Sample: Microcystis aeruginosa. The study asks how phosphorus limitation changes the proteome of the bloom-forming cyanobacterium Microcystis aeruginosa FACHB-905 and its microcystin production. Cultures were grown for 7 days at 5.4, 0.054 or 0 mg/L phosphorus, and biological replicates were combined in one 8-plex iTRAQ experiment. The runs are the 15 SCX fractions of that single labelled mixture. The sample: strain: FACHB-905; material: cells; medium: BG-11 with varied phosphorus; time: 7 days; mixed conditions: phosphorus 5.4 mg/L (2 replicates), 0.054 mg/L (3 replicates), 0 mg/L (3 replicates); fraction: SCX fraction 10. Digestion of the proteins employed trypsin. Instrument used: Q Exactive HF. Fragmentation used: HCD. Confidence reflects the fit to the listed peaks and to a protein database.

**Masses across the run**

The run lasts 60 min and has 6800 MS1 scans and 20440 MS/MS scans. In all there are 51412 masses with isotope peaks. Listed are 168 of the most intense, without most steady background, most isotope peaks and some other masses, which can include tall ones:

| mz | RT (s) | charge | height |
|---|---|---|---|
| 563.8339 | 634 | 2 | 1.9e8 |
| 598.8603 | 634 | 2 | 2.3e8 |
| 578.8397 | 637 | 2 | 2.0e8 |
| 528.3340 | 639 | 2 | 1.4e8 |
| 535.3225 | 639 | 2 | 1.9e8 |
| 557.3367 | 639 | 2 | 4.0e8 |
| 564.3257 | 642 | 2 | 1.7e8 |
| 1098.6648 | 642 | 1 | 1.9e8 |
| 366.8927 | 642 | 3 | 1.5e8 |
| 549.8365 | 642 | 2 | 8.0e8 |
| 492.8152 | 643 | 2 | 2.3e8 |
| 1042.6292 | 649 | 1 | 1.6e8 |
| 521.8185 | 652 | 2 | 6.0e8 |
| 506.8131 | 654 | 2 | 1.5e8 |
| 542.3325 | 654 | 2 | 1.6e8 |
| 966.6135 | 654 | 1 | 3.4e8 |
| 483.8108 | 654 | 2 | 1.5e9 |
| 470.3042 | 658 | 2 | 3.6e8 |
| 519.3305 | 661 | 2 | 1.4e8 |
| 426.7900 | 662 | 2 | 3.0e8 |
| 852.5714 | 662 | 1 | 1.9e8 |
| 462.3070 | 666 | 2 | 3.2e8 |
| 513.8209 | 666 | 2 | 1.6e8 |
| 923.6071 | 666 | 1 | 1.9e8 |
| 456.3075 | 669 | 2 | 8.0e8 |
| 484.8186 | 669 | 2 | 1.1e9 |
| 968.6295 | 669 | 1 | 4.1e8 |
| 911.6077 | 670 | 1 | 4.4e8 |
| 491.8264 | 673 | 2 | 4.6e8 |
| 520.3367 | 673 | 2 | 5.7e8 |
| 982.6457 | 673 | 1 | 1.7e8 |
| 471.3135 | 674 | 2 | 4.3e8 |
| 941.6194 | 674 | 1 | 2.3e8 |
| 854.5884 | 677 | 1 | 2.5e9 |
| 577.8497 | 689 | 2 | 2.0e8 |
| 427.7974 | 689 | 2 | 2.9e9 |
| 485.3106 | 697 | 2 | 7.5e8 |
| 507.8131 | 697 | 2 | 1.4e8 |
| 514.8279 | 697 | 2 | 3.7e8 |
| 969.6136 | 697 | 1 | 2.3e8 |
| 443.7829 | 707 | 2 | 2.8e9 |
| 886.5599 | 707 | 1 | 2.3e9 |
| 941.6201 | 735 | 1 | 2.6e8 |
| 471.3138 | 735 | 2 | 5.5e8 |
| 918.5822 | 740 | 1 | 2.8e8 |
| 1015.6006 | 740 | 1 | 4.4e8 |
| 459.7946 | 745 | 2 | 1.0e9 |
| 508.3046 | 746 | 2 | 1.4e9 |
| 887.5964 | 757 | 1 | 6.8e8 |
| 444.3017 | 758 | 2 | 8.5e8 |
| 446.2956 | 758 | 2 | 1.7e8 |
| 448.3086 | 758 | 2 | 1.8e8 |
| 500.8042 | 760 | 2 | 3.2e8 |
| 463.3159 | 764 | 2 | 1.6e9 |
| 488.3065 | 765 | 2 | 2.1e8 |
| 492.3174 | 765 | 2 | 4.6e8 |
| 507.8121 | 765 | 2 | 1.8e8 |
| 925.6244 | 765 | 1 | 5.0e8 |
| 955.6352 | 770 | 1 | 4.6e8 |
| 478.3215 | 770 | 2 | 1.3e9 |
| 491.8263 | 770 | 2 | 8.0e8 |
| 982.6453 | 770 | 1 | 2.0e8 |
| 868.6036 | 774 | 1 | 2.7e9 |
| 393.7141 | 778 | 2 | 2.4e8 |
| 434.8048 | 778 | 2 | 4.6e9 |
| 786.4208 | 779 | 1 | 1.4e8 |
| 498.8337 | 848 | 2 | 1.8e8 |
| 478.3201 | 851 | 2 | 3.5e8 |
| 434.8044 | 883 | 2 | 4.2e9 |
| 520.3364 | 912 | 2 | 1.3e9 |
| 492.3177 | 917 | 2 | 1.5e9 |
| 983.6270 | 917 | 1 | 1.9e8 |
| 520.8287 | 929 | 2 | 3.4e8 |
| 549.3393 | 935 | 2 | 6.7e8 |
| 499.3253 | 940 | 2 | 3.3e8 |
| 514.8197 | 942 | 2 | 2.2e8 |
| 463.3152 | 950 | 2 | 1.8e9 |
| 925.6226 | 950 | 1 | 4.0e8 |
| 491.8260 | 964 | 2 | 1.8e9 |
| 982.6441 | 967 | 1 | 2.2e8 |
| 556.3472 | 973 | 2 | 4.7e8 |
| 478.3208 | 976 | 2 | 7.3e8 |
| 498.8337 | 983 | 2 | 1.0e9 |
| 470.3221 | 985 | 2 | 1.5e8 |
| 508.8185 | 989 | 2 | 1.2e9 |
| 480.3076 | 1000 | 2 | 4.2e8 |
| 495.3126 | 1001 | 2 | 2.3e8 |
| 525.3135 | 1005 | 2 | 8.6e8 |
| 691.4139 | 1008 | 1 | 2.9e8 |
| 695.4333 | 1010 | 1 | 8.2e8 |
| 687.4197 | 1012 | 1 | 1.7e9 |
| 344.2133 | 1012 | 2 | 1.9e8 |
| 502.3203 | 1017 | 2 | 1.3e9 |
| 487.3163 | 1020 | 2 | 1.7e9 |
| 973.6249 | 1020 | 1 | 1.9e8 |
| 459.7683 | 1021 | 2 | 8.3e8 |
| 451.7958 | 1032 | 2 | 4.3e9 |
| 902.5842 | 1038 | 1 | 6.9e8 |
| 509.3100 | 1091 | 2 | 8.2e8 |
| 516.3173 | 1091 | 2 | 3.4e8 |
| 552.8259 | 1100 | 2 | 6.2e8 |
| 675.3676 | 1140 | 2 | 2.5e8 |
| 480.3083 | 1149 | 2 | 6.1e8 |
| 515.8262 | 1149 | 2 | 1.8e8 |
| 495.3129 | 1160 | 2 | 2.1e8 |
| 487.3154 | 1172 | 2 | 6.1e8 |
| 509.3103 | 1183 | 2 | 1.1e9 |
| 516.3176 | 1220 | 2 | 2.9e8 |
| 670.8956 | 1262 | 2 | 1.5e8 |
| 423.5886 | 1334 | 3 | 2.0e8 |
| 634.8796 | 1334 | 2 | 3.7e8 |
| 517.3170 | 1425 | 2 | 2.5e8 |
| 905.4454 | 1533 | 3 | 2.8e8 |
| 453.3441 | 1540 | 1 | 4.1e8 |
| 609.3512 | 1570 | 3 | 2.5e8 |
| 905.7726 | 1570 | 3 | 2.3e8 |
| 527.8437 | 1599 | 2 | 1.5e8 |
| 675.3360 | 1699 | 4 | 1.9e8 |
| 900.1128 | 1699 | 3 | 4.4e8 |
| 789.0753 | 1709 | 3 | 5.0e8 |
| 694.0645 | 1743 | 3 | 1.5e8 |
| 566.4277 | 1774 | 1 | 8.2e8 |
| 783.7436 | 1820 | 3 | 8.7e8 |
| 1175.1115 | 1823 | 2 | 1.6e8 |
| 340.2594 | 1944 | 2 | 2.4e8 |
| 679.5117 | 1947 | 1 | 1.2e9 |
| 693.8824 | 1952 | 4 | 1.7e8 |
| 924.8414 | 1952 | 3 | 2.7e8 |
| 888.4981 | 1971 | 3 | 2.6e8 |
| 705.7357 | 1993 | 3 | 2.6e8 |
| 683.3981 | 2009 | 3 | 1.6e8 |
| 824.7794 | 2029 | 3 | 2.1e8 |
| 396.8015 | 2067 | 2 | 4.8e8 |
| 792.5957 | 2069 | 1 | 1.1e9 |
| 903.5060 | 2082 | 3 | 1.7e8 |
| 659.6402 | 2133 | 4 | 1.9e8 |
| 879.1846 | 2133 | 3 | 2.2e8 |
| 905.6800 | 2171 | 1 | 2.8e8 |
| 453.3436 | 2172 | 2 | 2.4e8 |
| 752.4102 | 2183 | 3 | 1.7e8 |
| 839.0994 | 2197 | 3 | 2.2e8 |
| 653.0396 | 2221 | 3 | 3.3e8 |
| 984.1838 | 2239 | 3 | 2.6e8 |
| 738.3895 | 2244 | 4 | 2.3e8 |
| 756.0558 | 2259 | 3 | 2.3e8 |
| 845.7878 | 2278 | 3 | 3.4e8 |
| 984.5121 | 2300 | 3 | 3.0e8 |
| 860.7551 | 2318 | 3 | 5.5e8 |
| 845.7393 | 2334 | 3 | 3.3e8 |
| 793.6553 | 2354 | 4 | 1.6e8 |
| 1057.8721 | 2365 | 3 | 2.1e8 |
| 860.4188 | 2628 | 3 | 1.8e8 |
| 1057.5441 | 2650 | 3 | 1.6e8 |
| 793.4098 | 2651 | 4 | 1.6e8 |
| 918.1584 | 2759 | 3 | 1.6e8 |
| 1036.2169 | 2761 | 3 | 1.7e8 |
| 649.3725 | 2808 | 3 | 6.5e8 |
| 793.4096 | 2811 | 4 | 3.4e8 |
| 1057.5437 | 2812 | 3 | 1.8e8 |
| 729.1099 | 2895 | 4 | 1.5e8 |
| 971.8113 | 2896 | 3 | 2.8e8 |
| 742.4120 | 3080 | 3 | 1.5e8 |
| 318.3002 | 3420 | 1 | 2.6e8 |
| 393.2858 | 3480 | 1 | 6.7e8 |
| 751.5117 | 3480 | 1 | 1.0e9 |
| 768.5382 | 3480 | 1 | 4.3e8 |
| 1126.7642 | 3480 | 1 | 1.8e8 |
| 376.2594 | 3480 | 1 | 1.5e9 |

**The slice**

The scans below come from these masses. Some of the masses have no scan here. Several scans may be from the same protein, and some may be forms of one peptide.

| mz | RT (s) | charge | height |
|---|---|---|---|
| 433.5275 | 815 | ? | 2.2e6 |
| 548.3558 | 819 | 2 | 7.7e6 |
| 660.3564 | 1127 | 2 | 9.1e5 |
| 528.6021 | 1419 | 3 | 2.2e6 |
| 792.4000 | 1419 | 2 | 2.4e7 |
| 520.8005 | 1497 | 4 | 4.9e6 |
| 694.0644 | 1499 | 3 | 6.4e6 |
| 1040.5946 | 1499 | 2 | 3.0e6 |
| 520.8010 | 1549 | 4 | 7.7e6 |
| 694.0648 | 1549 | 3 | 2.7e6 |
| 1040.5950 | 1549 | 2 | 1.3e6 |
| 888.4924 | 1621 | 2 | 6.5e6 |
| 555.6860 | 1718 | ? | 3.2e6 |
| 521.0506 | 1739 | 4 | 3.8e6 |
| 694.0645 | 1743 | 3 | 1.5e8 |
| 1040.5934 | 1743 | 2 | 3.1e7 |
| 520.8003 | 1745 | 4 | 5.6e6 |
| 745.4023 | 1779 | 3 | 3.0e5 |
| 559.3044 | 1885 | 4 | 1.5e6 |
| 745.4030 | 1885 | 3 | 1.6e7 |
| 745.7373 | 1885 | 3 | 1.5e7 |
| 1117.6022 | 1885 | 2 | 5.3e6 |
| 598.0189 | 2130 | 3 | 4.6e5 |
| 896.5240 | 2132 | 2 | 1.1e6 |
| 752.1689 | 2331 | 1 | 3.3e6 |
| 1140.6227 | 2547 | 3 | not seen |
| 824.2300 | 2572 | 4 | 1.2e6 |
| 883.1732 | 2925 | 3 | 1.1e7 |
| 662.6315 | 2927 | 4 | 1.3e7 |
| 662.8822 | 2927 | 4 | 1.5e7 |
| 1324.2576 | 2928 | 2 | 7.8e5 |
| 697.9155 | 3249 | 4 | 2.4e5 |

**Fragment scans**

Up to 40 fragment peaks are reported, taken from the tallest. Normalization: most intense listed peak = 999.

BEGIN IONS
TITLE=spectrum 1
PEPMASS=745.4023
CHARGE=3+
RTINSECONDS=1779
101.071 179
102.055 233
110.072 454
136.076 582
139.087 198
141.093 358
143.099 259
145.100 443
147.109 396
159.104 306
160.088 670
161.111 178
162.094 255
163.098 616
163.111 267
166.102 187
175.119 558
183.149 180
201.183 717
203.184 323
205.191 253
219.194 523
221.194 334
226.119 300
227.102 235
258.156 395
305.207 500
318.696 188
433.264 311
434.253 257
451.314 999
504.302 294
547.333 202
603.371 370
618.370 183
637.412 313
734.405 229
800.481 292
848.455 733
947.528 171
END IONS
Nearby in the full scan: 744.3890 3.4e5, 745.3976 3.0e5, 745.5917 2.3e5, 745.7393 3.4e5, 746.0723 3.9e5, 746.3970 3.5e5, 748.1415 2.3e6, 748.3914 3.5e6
Peak assignments:
175.119 y_1
434.253 b_1
547.333 b_2
618.370 b_3
258.156 y_2-H2O
102.055 immonium E
110.072 immonium H
136.076 immonium Y
Ranked matches: {"[iTRAQ8plex]-EIATTEPELLVAHSYTR": "fairly high"}
Protein: heme oxygenase (biliverdin-producing) (ho1, B0JUC7)

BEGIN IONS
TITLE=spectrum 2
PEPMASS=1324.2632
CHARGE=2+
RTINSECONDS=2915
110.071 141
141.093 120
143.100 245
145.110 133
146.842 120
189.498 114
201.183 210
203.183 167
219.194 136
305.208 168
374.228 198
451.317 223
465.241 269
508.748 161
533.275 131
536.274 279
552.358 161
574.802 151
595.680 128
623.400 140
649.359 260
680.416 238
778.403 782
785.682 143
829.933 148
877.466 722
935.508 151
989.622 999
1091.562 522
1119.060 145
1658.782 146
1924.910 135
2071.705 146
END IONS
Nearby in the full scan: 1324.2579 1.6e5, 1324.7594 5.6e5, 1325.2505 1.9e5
Peak assignments:
451.317 y_1
552.358 y_2
623.400 y_3
680.416 y_4
989.622 y_7
465.241 b_1
536.274 b_2
649.359 b_3
778.403 b_4
877.466 b_5
1091.562 b_7
829.933 b_12^2
110.071 immonium H
305.208 intact tag
Ranked matches: {"[iTRAQ8plex]-C[Carbamidomethyl]ALEVVDGLFLHPLVGATK[iTRAQ8plex]": "high"}
Protein: Sulfate adenylyltransferase (sat, B0JW81)

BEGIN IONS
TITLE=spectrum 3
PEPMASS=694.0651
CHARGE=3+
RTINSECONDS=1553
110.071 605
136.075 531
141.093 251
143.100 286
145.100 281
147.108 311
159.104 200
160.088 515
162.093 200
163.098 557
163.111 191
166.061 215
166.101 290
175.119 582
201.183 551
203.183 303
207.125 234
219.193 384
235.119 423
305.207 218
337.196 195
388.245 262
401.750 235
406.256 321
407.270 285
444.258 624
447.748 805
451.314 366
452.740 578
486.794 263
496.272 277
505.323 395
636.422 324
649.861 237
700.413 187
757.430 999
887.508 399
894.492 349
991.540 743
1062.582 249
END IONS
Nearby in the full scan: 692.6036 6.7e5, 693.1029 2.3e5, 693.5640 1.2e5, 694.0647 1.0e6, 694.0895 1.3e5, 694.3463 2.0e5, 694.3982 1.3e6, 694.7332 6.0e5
Peak assignments:
175.119 y_1
700.413 y_6
757.430 y_7
894.492 y_8
447.748 y_8^2
991.540 y_9
496.272 y_9^2
1062.582 y_10
406.256 b_1
505.323 b_2
887.508 b_6-H2O
110.071 immonium H
Ranked matches: {"[iTRAQ8plex]-TVLTEGIAPHGGQLINR": "high"}
Protein: Sulfate adenylyltransferase (sat, B0JW81)

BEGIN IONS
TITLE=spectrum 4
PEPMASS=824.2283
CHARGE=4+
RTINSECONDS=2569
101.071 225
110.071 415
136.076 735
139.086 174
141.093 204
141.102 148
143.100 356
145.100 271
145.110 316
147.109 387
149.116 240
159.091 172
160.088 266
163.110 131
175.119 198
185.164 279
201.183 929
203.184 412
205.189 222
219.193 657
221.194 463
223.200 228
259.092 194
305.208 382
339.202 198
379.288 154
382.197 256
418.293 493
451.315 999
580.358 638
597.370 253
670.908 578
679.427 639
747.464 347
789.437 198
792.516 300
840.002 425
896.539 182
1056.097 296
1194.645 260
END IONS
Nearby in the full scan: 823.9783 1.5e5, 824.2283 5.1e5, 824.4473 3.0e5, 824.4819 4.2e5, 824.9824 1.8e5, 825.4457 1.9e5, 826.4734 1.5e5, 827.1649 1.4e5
Peak assignments:
451.315 y_1
580.358 y_2
679.427 y_3
792.516 y_4
418.293 b_1
597.370 b_6^2
670.908 b_7^2
840.002 b_10^2
896.539 b_11^2
1056.097 b_14^2
1194.645 b_17^2
339.202 int PLQ
101.071 immonium Q
136.076 immonium Y
305.208 intact tag
Ranked matches: {"[iTRAQ8plex]-IATGNK[iTRAQ8plex]FPLQLGFDYGGIIVEK[iTRAQ8plex] picked at isotope +1": "high"}
Protein: Zinc-binding alcohol dehydrogenase (MAE_58620, B0JIX6)

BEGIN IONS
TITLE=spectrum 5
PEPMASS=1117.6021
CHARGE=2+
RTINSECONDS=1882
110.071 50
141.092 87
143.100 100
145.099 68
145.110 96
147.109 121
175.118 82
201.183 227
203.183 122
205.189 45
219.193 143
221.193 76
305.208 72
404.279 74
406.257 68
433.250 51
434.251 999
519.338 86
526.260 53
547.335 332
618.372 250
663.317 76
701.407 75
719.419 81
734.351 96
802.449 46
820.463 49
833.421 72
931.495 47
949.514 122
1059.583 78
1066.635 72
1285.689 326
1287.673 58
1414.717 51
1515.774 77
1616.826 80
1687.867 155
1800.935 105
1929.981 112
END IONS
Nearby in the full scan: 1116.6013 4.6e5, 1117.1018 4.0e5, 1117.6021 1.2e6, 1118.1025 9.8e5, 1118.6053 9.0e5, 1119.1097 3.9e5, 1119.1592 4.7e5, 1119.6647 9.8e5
Same neutral mass as scan 1, in a different charge state, but 2 min later. Recurring here: scan 1's b_1, b_2, b_3 and y_1.
Peak assignments:
175.118 y_1
526.260 y_4
663.317 y_5
734.351 y_6
833.421 y_7
1059.583 y_9
1285.689 y_11
1414.717 y_12
1515.774 y_13
1616.826 y_14
1687.867 y_15
1800.935 y_16
434.251 b_1
547.335 b_2
618.372 b_3
719.419 b_4
820.463 b_5
949.514 b_6
701.407 b_4-H2O
802.449 b_5-H2O
931.495 b_6-H2O
406.257 a_1
519.338 a_2
110.071 immonium H
Ranked matches: {"[iTRAQ8plex]-EIATTEPELLVAHSYTR": "high"}
Protein: heme oxygenase (biliverdin-producing) (ho1, B0JUC7)

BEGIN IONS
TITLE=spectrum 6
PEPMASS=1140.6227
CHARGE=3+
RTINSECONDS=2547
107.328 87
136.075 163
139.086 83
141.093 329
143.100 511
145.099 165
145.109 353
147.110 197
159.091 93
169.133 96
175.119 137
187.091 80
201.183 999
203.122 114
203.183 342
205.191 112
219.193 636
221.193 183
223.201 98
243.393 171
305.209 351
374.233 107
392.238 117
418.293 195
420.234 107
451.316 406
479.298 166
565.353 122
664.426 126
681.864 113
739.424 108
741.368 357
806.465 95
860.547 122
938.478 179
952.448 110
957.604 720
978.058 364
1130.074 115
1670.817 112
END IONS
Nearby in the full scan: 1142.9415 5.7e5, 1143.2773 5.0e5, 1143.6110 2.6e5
Peak assignments:
451.316 y_1
565.353 y_2
664.426 y_3
860.547 y_5
957.604 y_6
479.298 y_6^2
392.238 b_1
741.368 b_4
938.478 b_12^2
1130.074 b_15-NH3^2
159.091 immonium W
305.209 intact tag
Ranked matches: {"[iTRAQ8plex]-SSFDLC[Carbamidomethyl]SGAVK[iTRAQ8plex]DWITWPPVVNK[iTRAQ8plex] picked at isotope +1": "fairly high"}
Protein: Rieske domain-containing protein (MAE_28090, B0JJI9)

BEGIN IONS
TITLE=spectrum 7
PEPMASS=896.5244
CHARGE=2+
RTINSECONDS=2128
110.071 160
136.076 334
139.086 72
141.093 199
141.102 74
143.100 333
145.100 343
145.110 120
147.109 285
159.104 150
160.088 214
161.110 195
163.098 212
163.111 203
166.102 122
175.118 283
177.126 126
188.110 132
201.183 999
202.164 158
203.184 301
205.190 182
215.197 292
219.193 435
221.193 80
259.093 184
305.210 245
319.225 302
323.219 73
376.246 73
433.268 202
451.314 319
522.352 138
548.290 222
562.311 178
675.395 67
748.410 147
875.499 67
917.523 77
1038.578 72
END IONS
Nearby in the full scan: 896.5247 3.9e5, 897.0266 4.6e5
Peak assignments:
451.314 y_1
917.523 y_5
433.268 b_1
562.311 b_2
675.395 b_3
875.499 b_5
1038.578 b_6
136.076 immonium Y
305.210 intact tag
Ranked matches: {"[iTRAQ8plex]-QELSIYVFGK[iTRAQ8plex]": "high"}
Protein: Gas vesicle protein C (gvpC, B0JPL0)

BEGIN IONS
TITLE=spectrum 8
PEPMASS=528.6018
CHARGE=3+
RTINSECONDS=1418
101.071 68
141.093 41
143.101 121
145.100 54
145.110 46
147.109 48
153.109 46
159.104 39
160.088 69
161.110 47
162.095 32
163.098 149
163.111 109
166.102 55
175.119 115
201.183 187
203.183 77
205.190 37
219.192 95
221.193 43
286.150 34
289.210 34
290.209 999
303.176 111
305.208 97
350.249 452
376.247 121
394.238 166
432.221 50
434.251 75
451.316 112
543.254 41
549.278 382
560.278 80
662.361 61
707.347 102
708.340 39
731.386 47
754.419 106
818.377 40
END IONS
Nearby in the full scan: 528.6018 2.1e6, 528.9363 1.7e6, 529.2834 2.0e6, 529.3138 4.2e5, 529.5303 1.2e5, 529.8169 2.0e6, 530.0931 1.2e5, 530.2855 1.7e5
Peak assignments:
175.119 y_1
303.176 y_2
432.221 y_3
560.278 y_4
707.347 y_5
434.251 b_1
549.278 b_2
662.361 b_3
286.150 y_2-NH3
543.254 y_4-NH3
818.377 y_6-NH3
731.386 b_4-H2O
101.071 immonium Q
Ranked matches: {"[iTRAQ8plex]-EDLSQFQEQR": "high"}
Protein: Gas vesicle protein C (gvpC, B0JPL0)

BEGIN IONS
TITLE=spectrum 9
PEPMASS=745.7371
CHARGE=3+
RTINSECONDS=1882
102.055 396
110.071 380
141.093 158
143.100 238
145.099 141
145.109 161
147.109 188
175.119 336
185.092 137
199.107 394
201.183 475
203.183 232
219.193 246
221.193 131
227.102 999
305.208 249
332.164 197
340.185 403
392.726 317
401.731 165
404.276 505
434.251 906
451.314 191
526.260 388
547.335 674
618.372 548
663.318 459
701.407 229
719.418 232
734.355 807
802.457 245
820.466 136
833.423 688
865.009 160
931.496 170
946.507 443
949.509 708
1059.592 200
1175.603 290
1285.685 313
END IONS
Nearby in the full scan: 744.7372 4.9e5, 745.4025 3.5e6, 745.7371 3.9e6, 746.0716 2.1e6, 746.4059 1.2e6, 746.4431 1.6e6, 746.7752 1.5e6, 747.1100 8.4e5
Peak assignments:
175.119 y_1
526.260 y_4
663.318 y_5
332.164 y_5^2
734.355 y_6
833.423 y_7
946.507 y_8
1059.592 y_9
1285.685 y_11
434.251 b_1
547.335 b_2
618.372 b_3
719.418 b_4
820.466 b_5
949.509 b_6
1175.603 b_8
701.407 b_4-H2O
802.457 b_5-H2O
931.496 b_6-H2O
199.107 int EP-CO
227.102 int EP
340.185 int PEL
102.055 immonium E
110.071 immonium H
Ranked matches: {"[iTRAQ8plex]-EIATTEPELLVAHSYTR picked at isotope +1": "high"}
Protein: heme oxygenase (biliverdin-producing) (ho1, B0JUC7)

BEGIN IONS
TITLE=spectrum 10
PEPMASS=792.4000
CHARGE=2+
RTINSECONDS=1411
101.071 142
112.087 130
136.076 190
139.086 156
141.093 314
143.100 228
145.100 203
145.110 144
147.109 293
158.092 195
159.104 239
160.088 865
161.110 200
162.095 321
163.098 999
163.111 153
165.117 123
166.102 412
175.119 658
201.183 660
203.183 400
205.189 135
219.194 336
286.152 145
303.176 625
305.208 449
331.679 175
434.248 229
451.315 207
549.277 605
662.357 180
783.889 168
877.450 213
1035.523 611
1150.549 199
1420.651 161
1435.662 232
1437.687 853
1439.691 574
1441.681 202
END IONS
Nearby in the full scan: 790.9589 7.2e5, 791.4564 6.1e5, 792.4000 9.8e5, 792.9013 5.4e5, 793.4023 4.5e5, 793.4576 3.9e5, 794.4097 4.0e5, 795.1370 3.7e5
Same neutral mass as scan 8, in a different charge state and at about the same time. The peaks in common include that scan's b_1, b_2, b_3, y_1 and y_2.
Peak assignments:
175.119 y_1
303.176 y_2
1035.523 y_8
1150.549 y_9
434.248 b_1
549.277 b_2
662.357 b_3
877.450 b_5
158.092 y_1-NH3
286.152 y_2-NH3
783.889 prec-NH3^2
101.071 immonium Q
112.087 immonium R-NH3
305.208 intact tag
Ranked matches: {"[iTRAQ8plex]-EDLSQFQEQR": "high"}
Protein: Gas vesicle protein C (gvpC, B0JPL0)

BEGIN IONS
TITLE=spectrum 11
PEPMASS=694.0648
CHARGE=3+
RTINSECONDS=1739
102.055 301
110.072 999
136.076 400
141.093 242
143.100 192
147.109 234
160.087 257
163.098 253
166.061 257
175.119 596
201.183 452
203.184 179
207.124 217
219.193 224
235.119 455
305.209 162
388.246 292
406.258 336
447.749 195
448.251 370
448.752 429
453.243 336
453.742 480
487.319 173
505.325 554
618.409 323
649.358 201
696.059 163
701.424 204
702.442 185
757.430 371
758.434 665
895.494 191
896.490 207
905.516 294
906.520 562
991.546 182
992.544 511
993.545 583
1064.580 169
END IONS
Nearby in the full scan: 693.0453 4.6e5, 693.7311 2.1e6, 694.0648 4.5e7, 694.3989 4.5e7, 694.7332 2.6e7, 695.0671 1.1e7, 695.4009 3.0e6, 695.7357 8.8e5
Same precursor as scan 3, but 3 min later. Shared peaks include that scan's b_1, b_2, y_1, y_7, y_8^2 and y_9.
Peak assignments:
175.119 y_1
757.430 y_7
447.749 y_8^2
991.546 y_9
406.258 b_1
505.325 b_2
618.409 b_3
905.516 b_6
487.319 b_2-H2O
102.055 immonium E
110.072 immonium H
305.209 intact tag
Ranked matches: {"[iTRAQ8plex]-TVLTEGIAPHGGQLINR": "high"}
Protein: Sulfate adenylyltransferase (sat, B0JW81)

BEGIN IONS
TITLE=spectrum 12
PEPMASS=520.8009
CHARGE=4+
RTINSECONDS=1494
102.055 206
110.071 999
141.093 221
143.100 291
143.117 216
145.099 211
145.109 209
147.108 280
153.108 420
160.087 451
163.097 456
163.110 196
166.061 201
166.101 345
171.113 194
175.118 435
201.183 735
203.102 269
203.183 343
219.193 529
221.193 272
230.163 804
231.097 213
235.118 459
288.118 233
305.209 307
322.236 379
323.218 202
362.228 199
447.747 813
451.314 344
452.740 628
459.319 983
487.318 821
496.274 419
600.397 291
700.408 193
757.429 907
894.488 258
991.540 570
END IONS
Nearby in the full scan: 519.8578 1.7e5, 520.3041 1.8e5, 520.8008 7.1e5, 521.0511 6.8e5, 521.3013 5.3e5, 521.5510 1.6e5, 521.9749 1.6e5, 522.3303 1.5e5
Same neutral mass as scan 3, at another charge. Recurring here: that scan's y_1, y_6, y_7, y_8, y_8^2, y_9 and y_9^2.
Peak assignments:
175.118 y_1
700.408 y_6
757.429 y_7
894.488 y_8
447.747 y_8^2
991.540 y_9
496.274 y_9^2
487.318 b_2-H2O
600.397 b_3-H2O
288.118 int TEG
102.055 immonium E
110.071 immonium H
Ranked matches: {"[iTRAQ8plex]-TVLTEGIAPHGGQLINR": "fairly high"}
Protein: Sulfate adenylyltransferase (sat, B0JW81)

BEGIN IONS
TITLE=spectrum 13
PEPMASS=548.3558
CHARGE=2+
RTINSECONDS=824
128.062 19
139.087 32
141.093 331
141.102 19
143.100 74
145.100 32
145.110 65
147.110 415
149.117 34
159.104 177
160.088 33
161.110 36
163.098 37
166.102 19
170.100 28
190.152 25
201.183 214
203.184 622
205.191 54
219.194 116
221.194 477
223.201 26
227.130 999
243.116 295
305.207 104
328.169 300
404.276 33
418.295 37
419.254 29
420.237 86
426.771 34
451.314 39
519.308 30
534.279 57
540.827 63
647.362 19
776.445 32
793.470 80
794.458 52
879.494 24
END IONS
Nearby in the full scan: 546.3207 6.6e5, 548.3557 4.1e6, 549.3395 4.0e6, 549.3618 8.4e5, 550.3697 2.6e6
Peak assignments: no ion series assigned
Ranked matches: no confident match

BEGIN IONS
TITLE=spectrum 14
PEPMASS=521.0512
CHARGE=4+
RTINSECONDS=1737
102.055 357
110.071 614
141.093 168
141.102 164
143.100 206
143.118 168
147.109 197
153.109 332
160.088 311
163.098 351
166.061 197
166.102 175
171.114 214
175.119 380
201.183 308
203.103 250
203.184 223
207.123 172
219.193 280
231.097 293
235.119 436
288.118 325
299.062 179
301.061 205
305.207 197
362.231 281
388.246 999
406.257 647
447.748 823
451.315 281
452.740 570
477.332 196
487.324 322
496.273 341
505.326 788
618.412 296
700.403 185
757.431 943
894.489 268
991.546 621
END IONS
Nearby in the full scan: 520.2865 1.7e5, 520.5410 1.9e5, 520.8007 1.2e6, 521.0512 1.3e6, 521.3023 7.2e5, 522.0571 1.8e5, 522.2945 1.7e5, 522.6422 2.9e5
Peak assignments:
175.119 y_1
700.403 y_6
757.431 y_7
894.489 y_8
447.748 y_8^2
991.546 y_9
496.273 y_9^2
406.257 b_1
505.326 b_2
618.412 b_3
487.324 b_2-H2O
477.332 a_2
143.118 int GI-CO
171.114 int GI
203.103 int TE-CO
207.123 int PH-CO
231.097 int TE
235.119 int PH
288.118 int TEG
102.055 immonium E
110.071 immonium H
Ranked matches: {"[iTRAQ8plex]-TVLTEGIAPHGGQLINR picked at isotope +1": "high"}
Protein: Sulfate adenylyltransferase (sat, B0JW81)

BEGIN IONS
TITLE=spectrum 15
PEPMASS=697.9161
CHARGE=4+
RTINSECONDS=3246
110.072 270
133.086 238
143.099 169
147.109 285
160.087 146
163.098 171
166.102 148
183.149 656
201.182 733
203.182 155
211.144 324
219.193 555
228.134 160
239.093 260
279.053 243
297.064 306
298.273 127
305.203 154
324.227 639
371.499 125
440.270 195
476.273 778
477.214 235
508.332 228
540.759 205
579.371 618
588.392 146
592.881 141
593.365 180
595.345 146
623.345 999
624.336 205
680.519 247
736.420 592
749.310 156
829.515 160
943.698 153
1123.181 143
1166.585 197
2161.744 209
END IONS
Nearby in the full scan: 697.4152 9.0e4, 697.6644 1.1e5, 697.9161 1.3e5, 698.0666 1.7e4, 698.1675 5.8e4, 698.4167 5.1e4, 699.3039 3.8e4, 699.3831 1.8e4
Peak assignments:
508.332 y_2
579.371 y_3
829.515 y_5
476.273 b_2
623.345 b_3
736.420 b_4
1166.585 b_8
595.345 a_3
324.227 int LIP
110.072 immonium H
Ranked matches: {"[iTRAQ8plex]-GNFLSTQNLIPILIEHLAGK[iTRAQ8plex] picked at isotope +2": "fairly high"}
Protein: Phosphoglucomutase/phosphomannomutase (MAE_44300, B0JTE9)

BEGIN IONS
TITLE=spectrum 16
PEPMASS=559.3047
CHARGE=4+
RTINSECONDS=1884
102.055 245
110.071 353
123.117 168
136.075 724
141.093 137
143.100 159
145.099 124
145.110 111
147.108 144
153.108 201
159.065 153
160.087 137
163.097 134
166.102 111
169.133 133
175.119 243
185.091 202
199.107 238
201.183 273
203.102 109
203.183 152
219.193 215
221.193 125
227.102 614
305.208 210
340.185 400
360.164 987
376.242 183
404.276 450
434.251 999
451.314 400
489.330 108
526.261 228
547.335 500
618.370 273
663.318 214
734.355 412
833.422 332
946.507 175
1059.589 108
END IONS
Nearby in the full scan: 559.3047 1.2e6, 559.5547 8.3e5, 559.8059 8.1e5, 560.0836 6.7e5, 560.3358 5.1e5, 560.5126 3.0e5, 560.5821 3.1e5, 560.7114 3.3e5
Same neutral mass as scan 5, at another charge and at about the same time. Recurring here: scan 5's b_2, b_3, y_1, y_4, y_5, y_6, y_7 and y_9.
Peak assignments:
175.119 y_1
526.261 y_4
663.318 y_5
734.355 y_6
833.422 y_7
946.507 y_8
1059.589 y_9
434.251 b_1
547.335 b_2
618.370 b_3
185.091 int TT-H2O
199.107 int EP-CO
203.102 int TT
227.102 int EP
340.185 int PEL
102.055 immonium E
110.071 immonium H
136.075 immonium Y
Ranked matches: {"[iTRAQ8plex]-EIATTEPELLVAHSYTR": "high"}
Protein: heme oxygenase (biliverdin-producing) (ho1, B0JUC7)

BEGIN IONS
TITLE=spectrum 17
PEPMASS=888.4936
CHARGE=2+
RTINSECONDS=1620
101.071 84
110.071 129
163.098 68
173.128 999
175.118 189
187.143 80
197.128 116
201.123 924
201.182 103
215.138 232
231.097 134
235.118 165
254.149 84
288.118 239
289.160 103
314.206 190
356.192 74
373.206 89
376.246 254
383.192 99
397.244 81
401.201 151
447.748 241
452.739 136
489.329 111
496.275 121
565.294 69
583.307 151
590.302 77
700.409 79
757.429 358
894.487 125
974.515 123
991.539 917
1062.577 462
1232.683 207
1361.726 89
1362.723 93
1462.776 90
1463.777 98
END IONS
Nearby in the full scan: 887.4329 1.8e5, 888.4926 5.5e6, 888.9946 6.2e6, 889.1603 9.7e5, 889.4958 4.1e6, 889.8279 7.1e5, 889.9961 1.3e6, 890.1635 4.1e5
Relative to scan 11, the neutral mass is about 304.20 Da lighter. Shared peaks include scan 11's y_1, y_7, y_8^2 and y_9. Shifted by that mass: that scan's b_2 to 201.123, b_3 to 314.206.
Peak assignments:
175.118 y_1
289.160 y_2
700.409 y_6
757.429 y_7
894.487 y_8
447.748 y_8^2
991.539 y_9
496.275 y_9^2
1062.577 y_10
1232.683 y_12
1361.726 y_13
1462.776 y_14
201.123 b_2
314.206 b_3
974.515 y_9-NH3
397.244 b_4-H2O
583.307 b_6-H2O
173.128 a_2
187.143 int LT-CO
197.128 int LT-H2O
215.138 int LT
231.097 int TE
235.118 int PH
288.118 int TEG
356.192 int GGQL
401.201 int LTEG
590.302 int PHGGQL
101.071 immonium Q
110.071 immonium H
1362.723 y_13 M+1
1463.777 y_14 M+1
Ranked matches: {"TVLTEGIAPHGGQLINR": "high"}
Protein: Sulfate adenylyltransferase (sat, B0JW81)

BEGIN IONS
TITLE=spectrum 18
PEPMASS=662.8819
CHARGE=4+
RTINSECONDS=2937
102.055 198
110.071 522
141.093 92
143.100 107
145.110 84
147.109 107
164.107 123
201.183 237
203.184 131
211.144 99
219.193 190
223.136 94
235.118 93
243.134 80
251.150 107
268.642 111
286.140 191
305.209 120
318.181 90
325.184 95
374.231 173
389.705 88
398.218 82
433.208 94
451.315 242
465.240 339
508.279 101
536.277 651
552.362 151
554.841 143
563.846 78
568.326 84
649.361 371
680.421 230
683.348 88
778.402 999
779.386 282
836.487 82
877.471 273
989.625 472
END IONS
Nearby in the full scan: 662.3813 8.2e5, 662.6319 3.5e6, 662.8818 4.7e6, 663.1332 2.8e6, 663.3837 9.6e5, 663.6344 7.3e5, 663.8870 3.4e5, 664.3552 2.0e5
Peak assignments:
451.315 y_1
552.362 y_2
680.421 y_4
989.625 y_7
563.846 y_8^2
836.487 y_13^2
465.240 b_1
536.277 b_2
649.361 b_3
778.402 b_4
877.471 b_5
554.841 y_8-H2O^2
508.279 a_2
211.144 int PL
235.118 int HP
243.134 int LE
251.150 int LH
286.140 int DGL
318.181 int GLF
398.218 int FLH
433.208 int DGLF
102.055 immonium E
110.071 immonium H
305.209 intact tag
Ranked matches: {"[iTRAQ8plex]-C[Carbamidomethyl]ALEVVDGLFLHPLVGATK[iTRAQ8plex] picked at isotope +1": "high"}
Protein: Sulfate adenylyltransferase (sat, B0JW81)

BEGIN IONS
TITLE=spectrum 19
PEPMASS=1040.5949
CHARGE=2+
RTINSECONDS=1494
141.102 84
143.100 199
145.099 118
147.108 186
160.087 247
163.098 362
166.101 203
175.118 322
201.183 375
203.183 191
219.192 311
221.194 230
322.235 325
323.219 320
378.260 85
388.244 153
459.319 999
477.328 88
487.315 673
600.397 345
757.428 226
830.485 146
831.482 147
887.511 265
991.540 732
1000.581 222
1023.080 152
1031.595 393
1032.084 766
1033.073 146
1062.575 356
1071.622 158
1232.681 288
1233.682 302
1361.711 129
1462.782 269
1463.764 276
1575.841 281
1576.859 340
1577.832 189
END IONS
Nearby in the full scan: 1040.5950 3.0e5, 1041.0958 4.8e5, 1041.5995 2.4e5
Same neutral mass as scan 12, in a different charge state and at about the same time. Shared peaks include scan 12's y_1, y_7 and y_9.
Peak assignments:
175.118 y_1
757.428 y_7
991.540 y_9
1062.575 y_10
1232.681 y_12
1361.711 y_13
1575.841 y_15
487.315 b_2-H2O
600.397 b_3-H2O
830.485 b_5-H2O
887.511 b_6-H2O
1071.622 b_8-H2O
378.260 a_1
477.328 a_2
1032.084 prec-NH3^2
831.482 b_5-H2O M+1
1233.682 y_12 M+1
Ranked matches: {"[iTRAQ8plex]-TVLTEGIAPHGGQLINR": "high"}
Protein: Sulfate adenylyltransferase (sat, B0JW81)

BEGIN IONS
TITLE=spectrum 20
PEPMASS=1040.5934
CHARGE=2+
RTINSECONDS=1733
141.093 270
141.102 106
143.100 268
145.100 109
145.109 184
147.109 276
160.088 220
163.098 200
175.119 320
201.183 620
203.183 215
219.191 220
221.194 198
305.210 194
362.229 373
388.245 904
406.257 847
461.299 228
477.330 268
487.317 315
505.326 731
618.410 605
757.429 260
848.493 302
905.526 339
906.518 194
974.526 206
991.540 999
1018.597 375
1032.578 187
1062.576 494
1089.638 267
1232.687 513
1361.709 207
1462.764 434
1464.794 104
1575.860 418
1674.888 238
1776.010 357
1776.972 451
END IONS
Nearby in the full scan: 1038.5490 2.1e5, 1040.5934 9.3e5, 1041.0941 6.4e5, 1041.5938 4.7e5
The same neutral mass as scan 11, in a different charge state and at about the same time. Recurring here: scan 11's b_1, b_2, b_3, b_6, y_1, y_7 and y_9.
Peak assignments:
175.119 y_1
757.429 y_7
991.540 y_9
1062.576 y_10
1232.687 y_12
1361.709 y_13
1462.764 y_14
1575.860 y_15
406.257 b_1
505.326 b_2
618.410 b_3
848.493 b_5
905.526 b_6
1018.597 b_7
1089.638 b_8
974.526 y_9-NH3
487.317 b_2-H2O
477.330 a_2
305.210 intact tag
Ranked matches: {"[iTRAQ8plex]-TVLTEGIAPHGGQLINR": "high"}
Protein: Sulfate adenylyltransferase (sat, B0JW81)

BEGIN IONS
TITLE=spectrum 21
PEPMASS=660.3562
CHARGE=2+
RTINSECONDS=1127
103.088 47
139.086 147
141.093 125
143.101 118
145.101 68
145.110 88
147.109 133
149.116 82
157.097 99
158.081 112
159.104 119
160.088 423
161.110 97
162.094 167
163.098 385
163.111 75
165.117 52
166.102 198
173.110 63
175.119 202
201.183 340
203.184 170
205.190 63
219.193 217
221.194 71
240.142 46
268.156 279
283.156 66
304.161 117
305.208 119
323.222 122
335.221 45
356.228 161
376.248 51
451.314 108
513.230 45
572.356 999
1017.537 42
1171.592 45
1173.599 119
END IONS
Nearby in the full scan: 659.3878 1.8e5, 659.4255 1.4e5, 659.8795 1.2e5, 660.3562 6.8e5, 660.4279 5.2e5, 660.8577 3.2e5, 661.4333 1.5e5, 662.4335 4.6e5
Peak assignments:
175.119 y_1
304.161 y_2
513.230 y_4-NH3
Ranked matches: {"[iTRAQ8plex]-TSPSLPEER": "fairly high"}
Protein: Sulfate adenylyltransferase (sat, B0JW81)

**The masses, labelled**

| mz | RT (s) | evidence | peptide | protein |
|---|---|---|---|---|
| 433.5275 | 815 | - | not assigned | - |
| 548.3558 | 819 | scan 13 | not assigned | - |
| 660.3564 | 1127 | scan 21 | [iTRAQ8plex]-TSPSLPEER | sat |
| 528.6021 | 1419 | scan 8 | [iTRAQ8plex]-EDLSQFQEQR | gvpC |
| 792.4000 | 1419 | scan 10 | [iTRAQ8plex]-EDLSQFQEQR | gvpC |
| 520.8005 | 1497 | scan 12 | [iTRAQ8plex]-TVLTEGIAPHGGQLINR | sat |
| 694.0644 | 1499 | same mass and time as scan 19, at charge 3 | [iTRAQ8plex]-TVLTEGIAPHGGQLINR | sat |
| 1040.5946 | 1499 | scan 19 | [iTRAQ8plex]-TVLTEGIAPHGGQLINR | sat |
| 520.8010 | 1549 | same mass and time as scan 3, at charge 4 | [iTRAQ8plex]-TVLTEGIAPHGGQLINR | sat |
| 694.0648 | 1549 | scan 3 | [iTRAQ8plex]-TVLTEGIAPHGGQLINR | sat |
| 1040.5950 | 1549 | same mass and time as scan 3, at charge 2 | [iTRAQ8plex]-TVLTEGIAPHGGQLINR | sat |
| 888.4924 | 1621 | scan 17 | TVLTEGIAPHGGQLINR | sat |
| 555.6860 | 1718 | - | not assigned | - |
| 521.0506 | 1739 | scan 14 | [iTRAQ8plex]-TVLTEGIAPHGGQLINR picked at isotope +1 | sat |
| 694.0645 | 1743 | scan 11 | [iTRAQ8plex]-TVLTEGIAPHGGQLINR | sat |
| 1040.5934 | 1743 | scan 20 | [iTRAQ8plex]-TVLTEGIAPHGGQLINR | sat |
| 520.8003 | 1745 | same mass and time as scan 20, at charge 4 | [iTRAQ8plex]-TVLTEGIAPHGGQLINR | sat |
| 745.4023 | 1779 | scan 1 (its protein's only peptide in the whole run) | [iTRAQ8plex]-EIATTEPELLVAHSYTR | ho1 (rests on one peptide) |
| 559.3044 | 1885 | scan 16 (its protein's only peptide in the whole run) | [iTRAQ8plex]-EIATTEPELLVAHSYTR | ho1 (rests on one peptide) |
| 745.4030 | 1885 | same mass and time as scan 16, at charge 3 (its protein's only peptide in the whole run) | [iTRAQ8plex]-EIATTEPELLVAHSYTR | ho1 (rests on one peptide) |
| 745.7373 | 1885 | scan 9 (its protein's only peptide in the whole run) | [iTRAQ8plex]-EIATTEPELLVAHSYTR picked at isotope +1 | ho1 (rests on one peptide) |
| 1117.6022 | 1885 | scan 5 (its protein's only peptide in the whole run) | [iTRAQ8plex]-EIATTEPELLVAHSYTR | ho1 (rests on one peptide) |
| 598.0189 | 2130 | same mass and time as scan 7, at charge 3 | [iTRAQ8plex]-QELSIYVFGK[iTRAQ8plex] | gvpC |
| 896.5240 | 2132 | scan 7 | [iTRAQ8plex]-QELSIYVFGK[iTRAQ8plex] | gvpC |
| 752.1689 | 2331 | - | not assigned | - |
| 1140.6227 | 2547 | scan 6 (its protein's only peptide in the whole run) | [iTRAQ8plex]-SSFDLC[Carbamidomethyl]SGAVK[iTRAQ8plex]DWITWPPVVNK[iTRAQ8plex] picked at isotope +1 | Rieske domain-containing protein (B0JJI9) (rests on one peptide) |
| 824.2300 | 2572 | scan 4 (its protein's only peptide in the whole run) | [iTRAQ8plex]-IATGNK[iTRAQ8plex]FPLQLGFDYGGIIVEK[iTRAQ8plex] picked at isotope +1 | Zinc-binding alcohol dehydrogenase (B0JIX6) (rests on one peptide) |
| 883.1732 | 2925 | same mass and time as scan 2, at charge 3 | [iTRAQ8plex]-C[Carbamidomethyl]ALEVVDGLFLHPLVGATK[iTRAQ8plex] | sat |
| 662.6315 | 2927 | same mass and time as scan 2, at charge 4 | [iTRAQ8plex]-C[Carbamidomethyl]ALEVVDGLFLHPLVGATK[iTRAQ8plex] | sat |
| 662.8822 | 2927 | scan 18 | [iTRAQ8plex]-C[Carbamidomethyl]ALEVVDGLFLHPLVGATK[iTRAQ8plex] picked at isotope +1 | sat |
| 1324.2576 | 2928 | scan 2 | [iTRAQ8plex]-C[Carbamidomethyl]ALEVVDGLFLHPLVGATK[iTRAQ8plex] | sat |
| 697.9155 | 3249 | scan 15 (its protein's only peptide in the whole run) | [iTRAQ8plex]-GNFLSTQNLIPILIEHLAGK[iTRAQ8plex] picked at isotope +2 | Phosphoglucomutase/phosphomannomutase (B0JTE9) (rests on one peptide) |

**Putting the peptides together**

- Scans 2, 3, 11, 12, 14, 17, 18, 19, 20 and 21: 3 peptides of Sulfate adenylyltransferase (sat, B0JW81). These scans cover residues 2-18, 213-231 and 343-351 of its 389 residues.
- Scans 7, 8 and 10: 2 peptides of Gas vesicle protein C (gvpC, B0JPL0). These scans cover residues 112-121 and 203-212 of its 212 residues.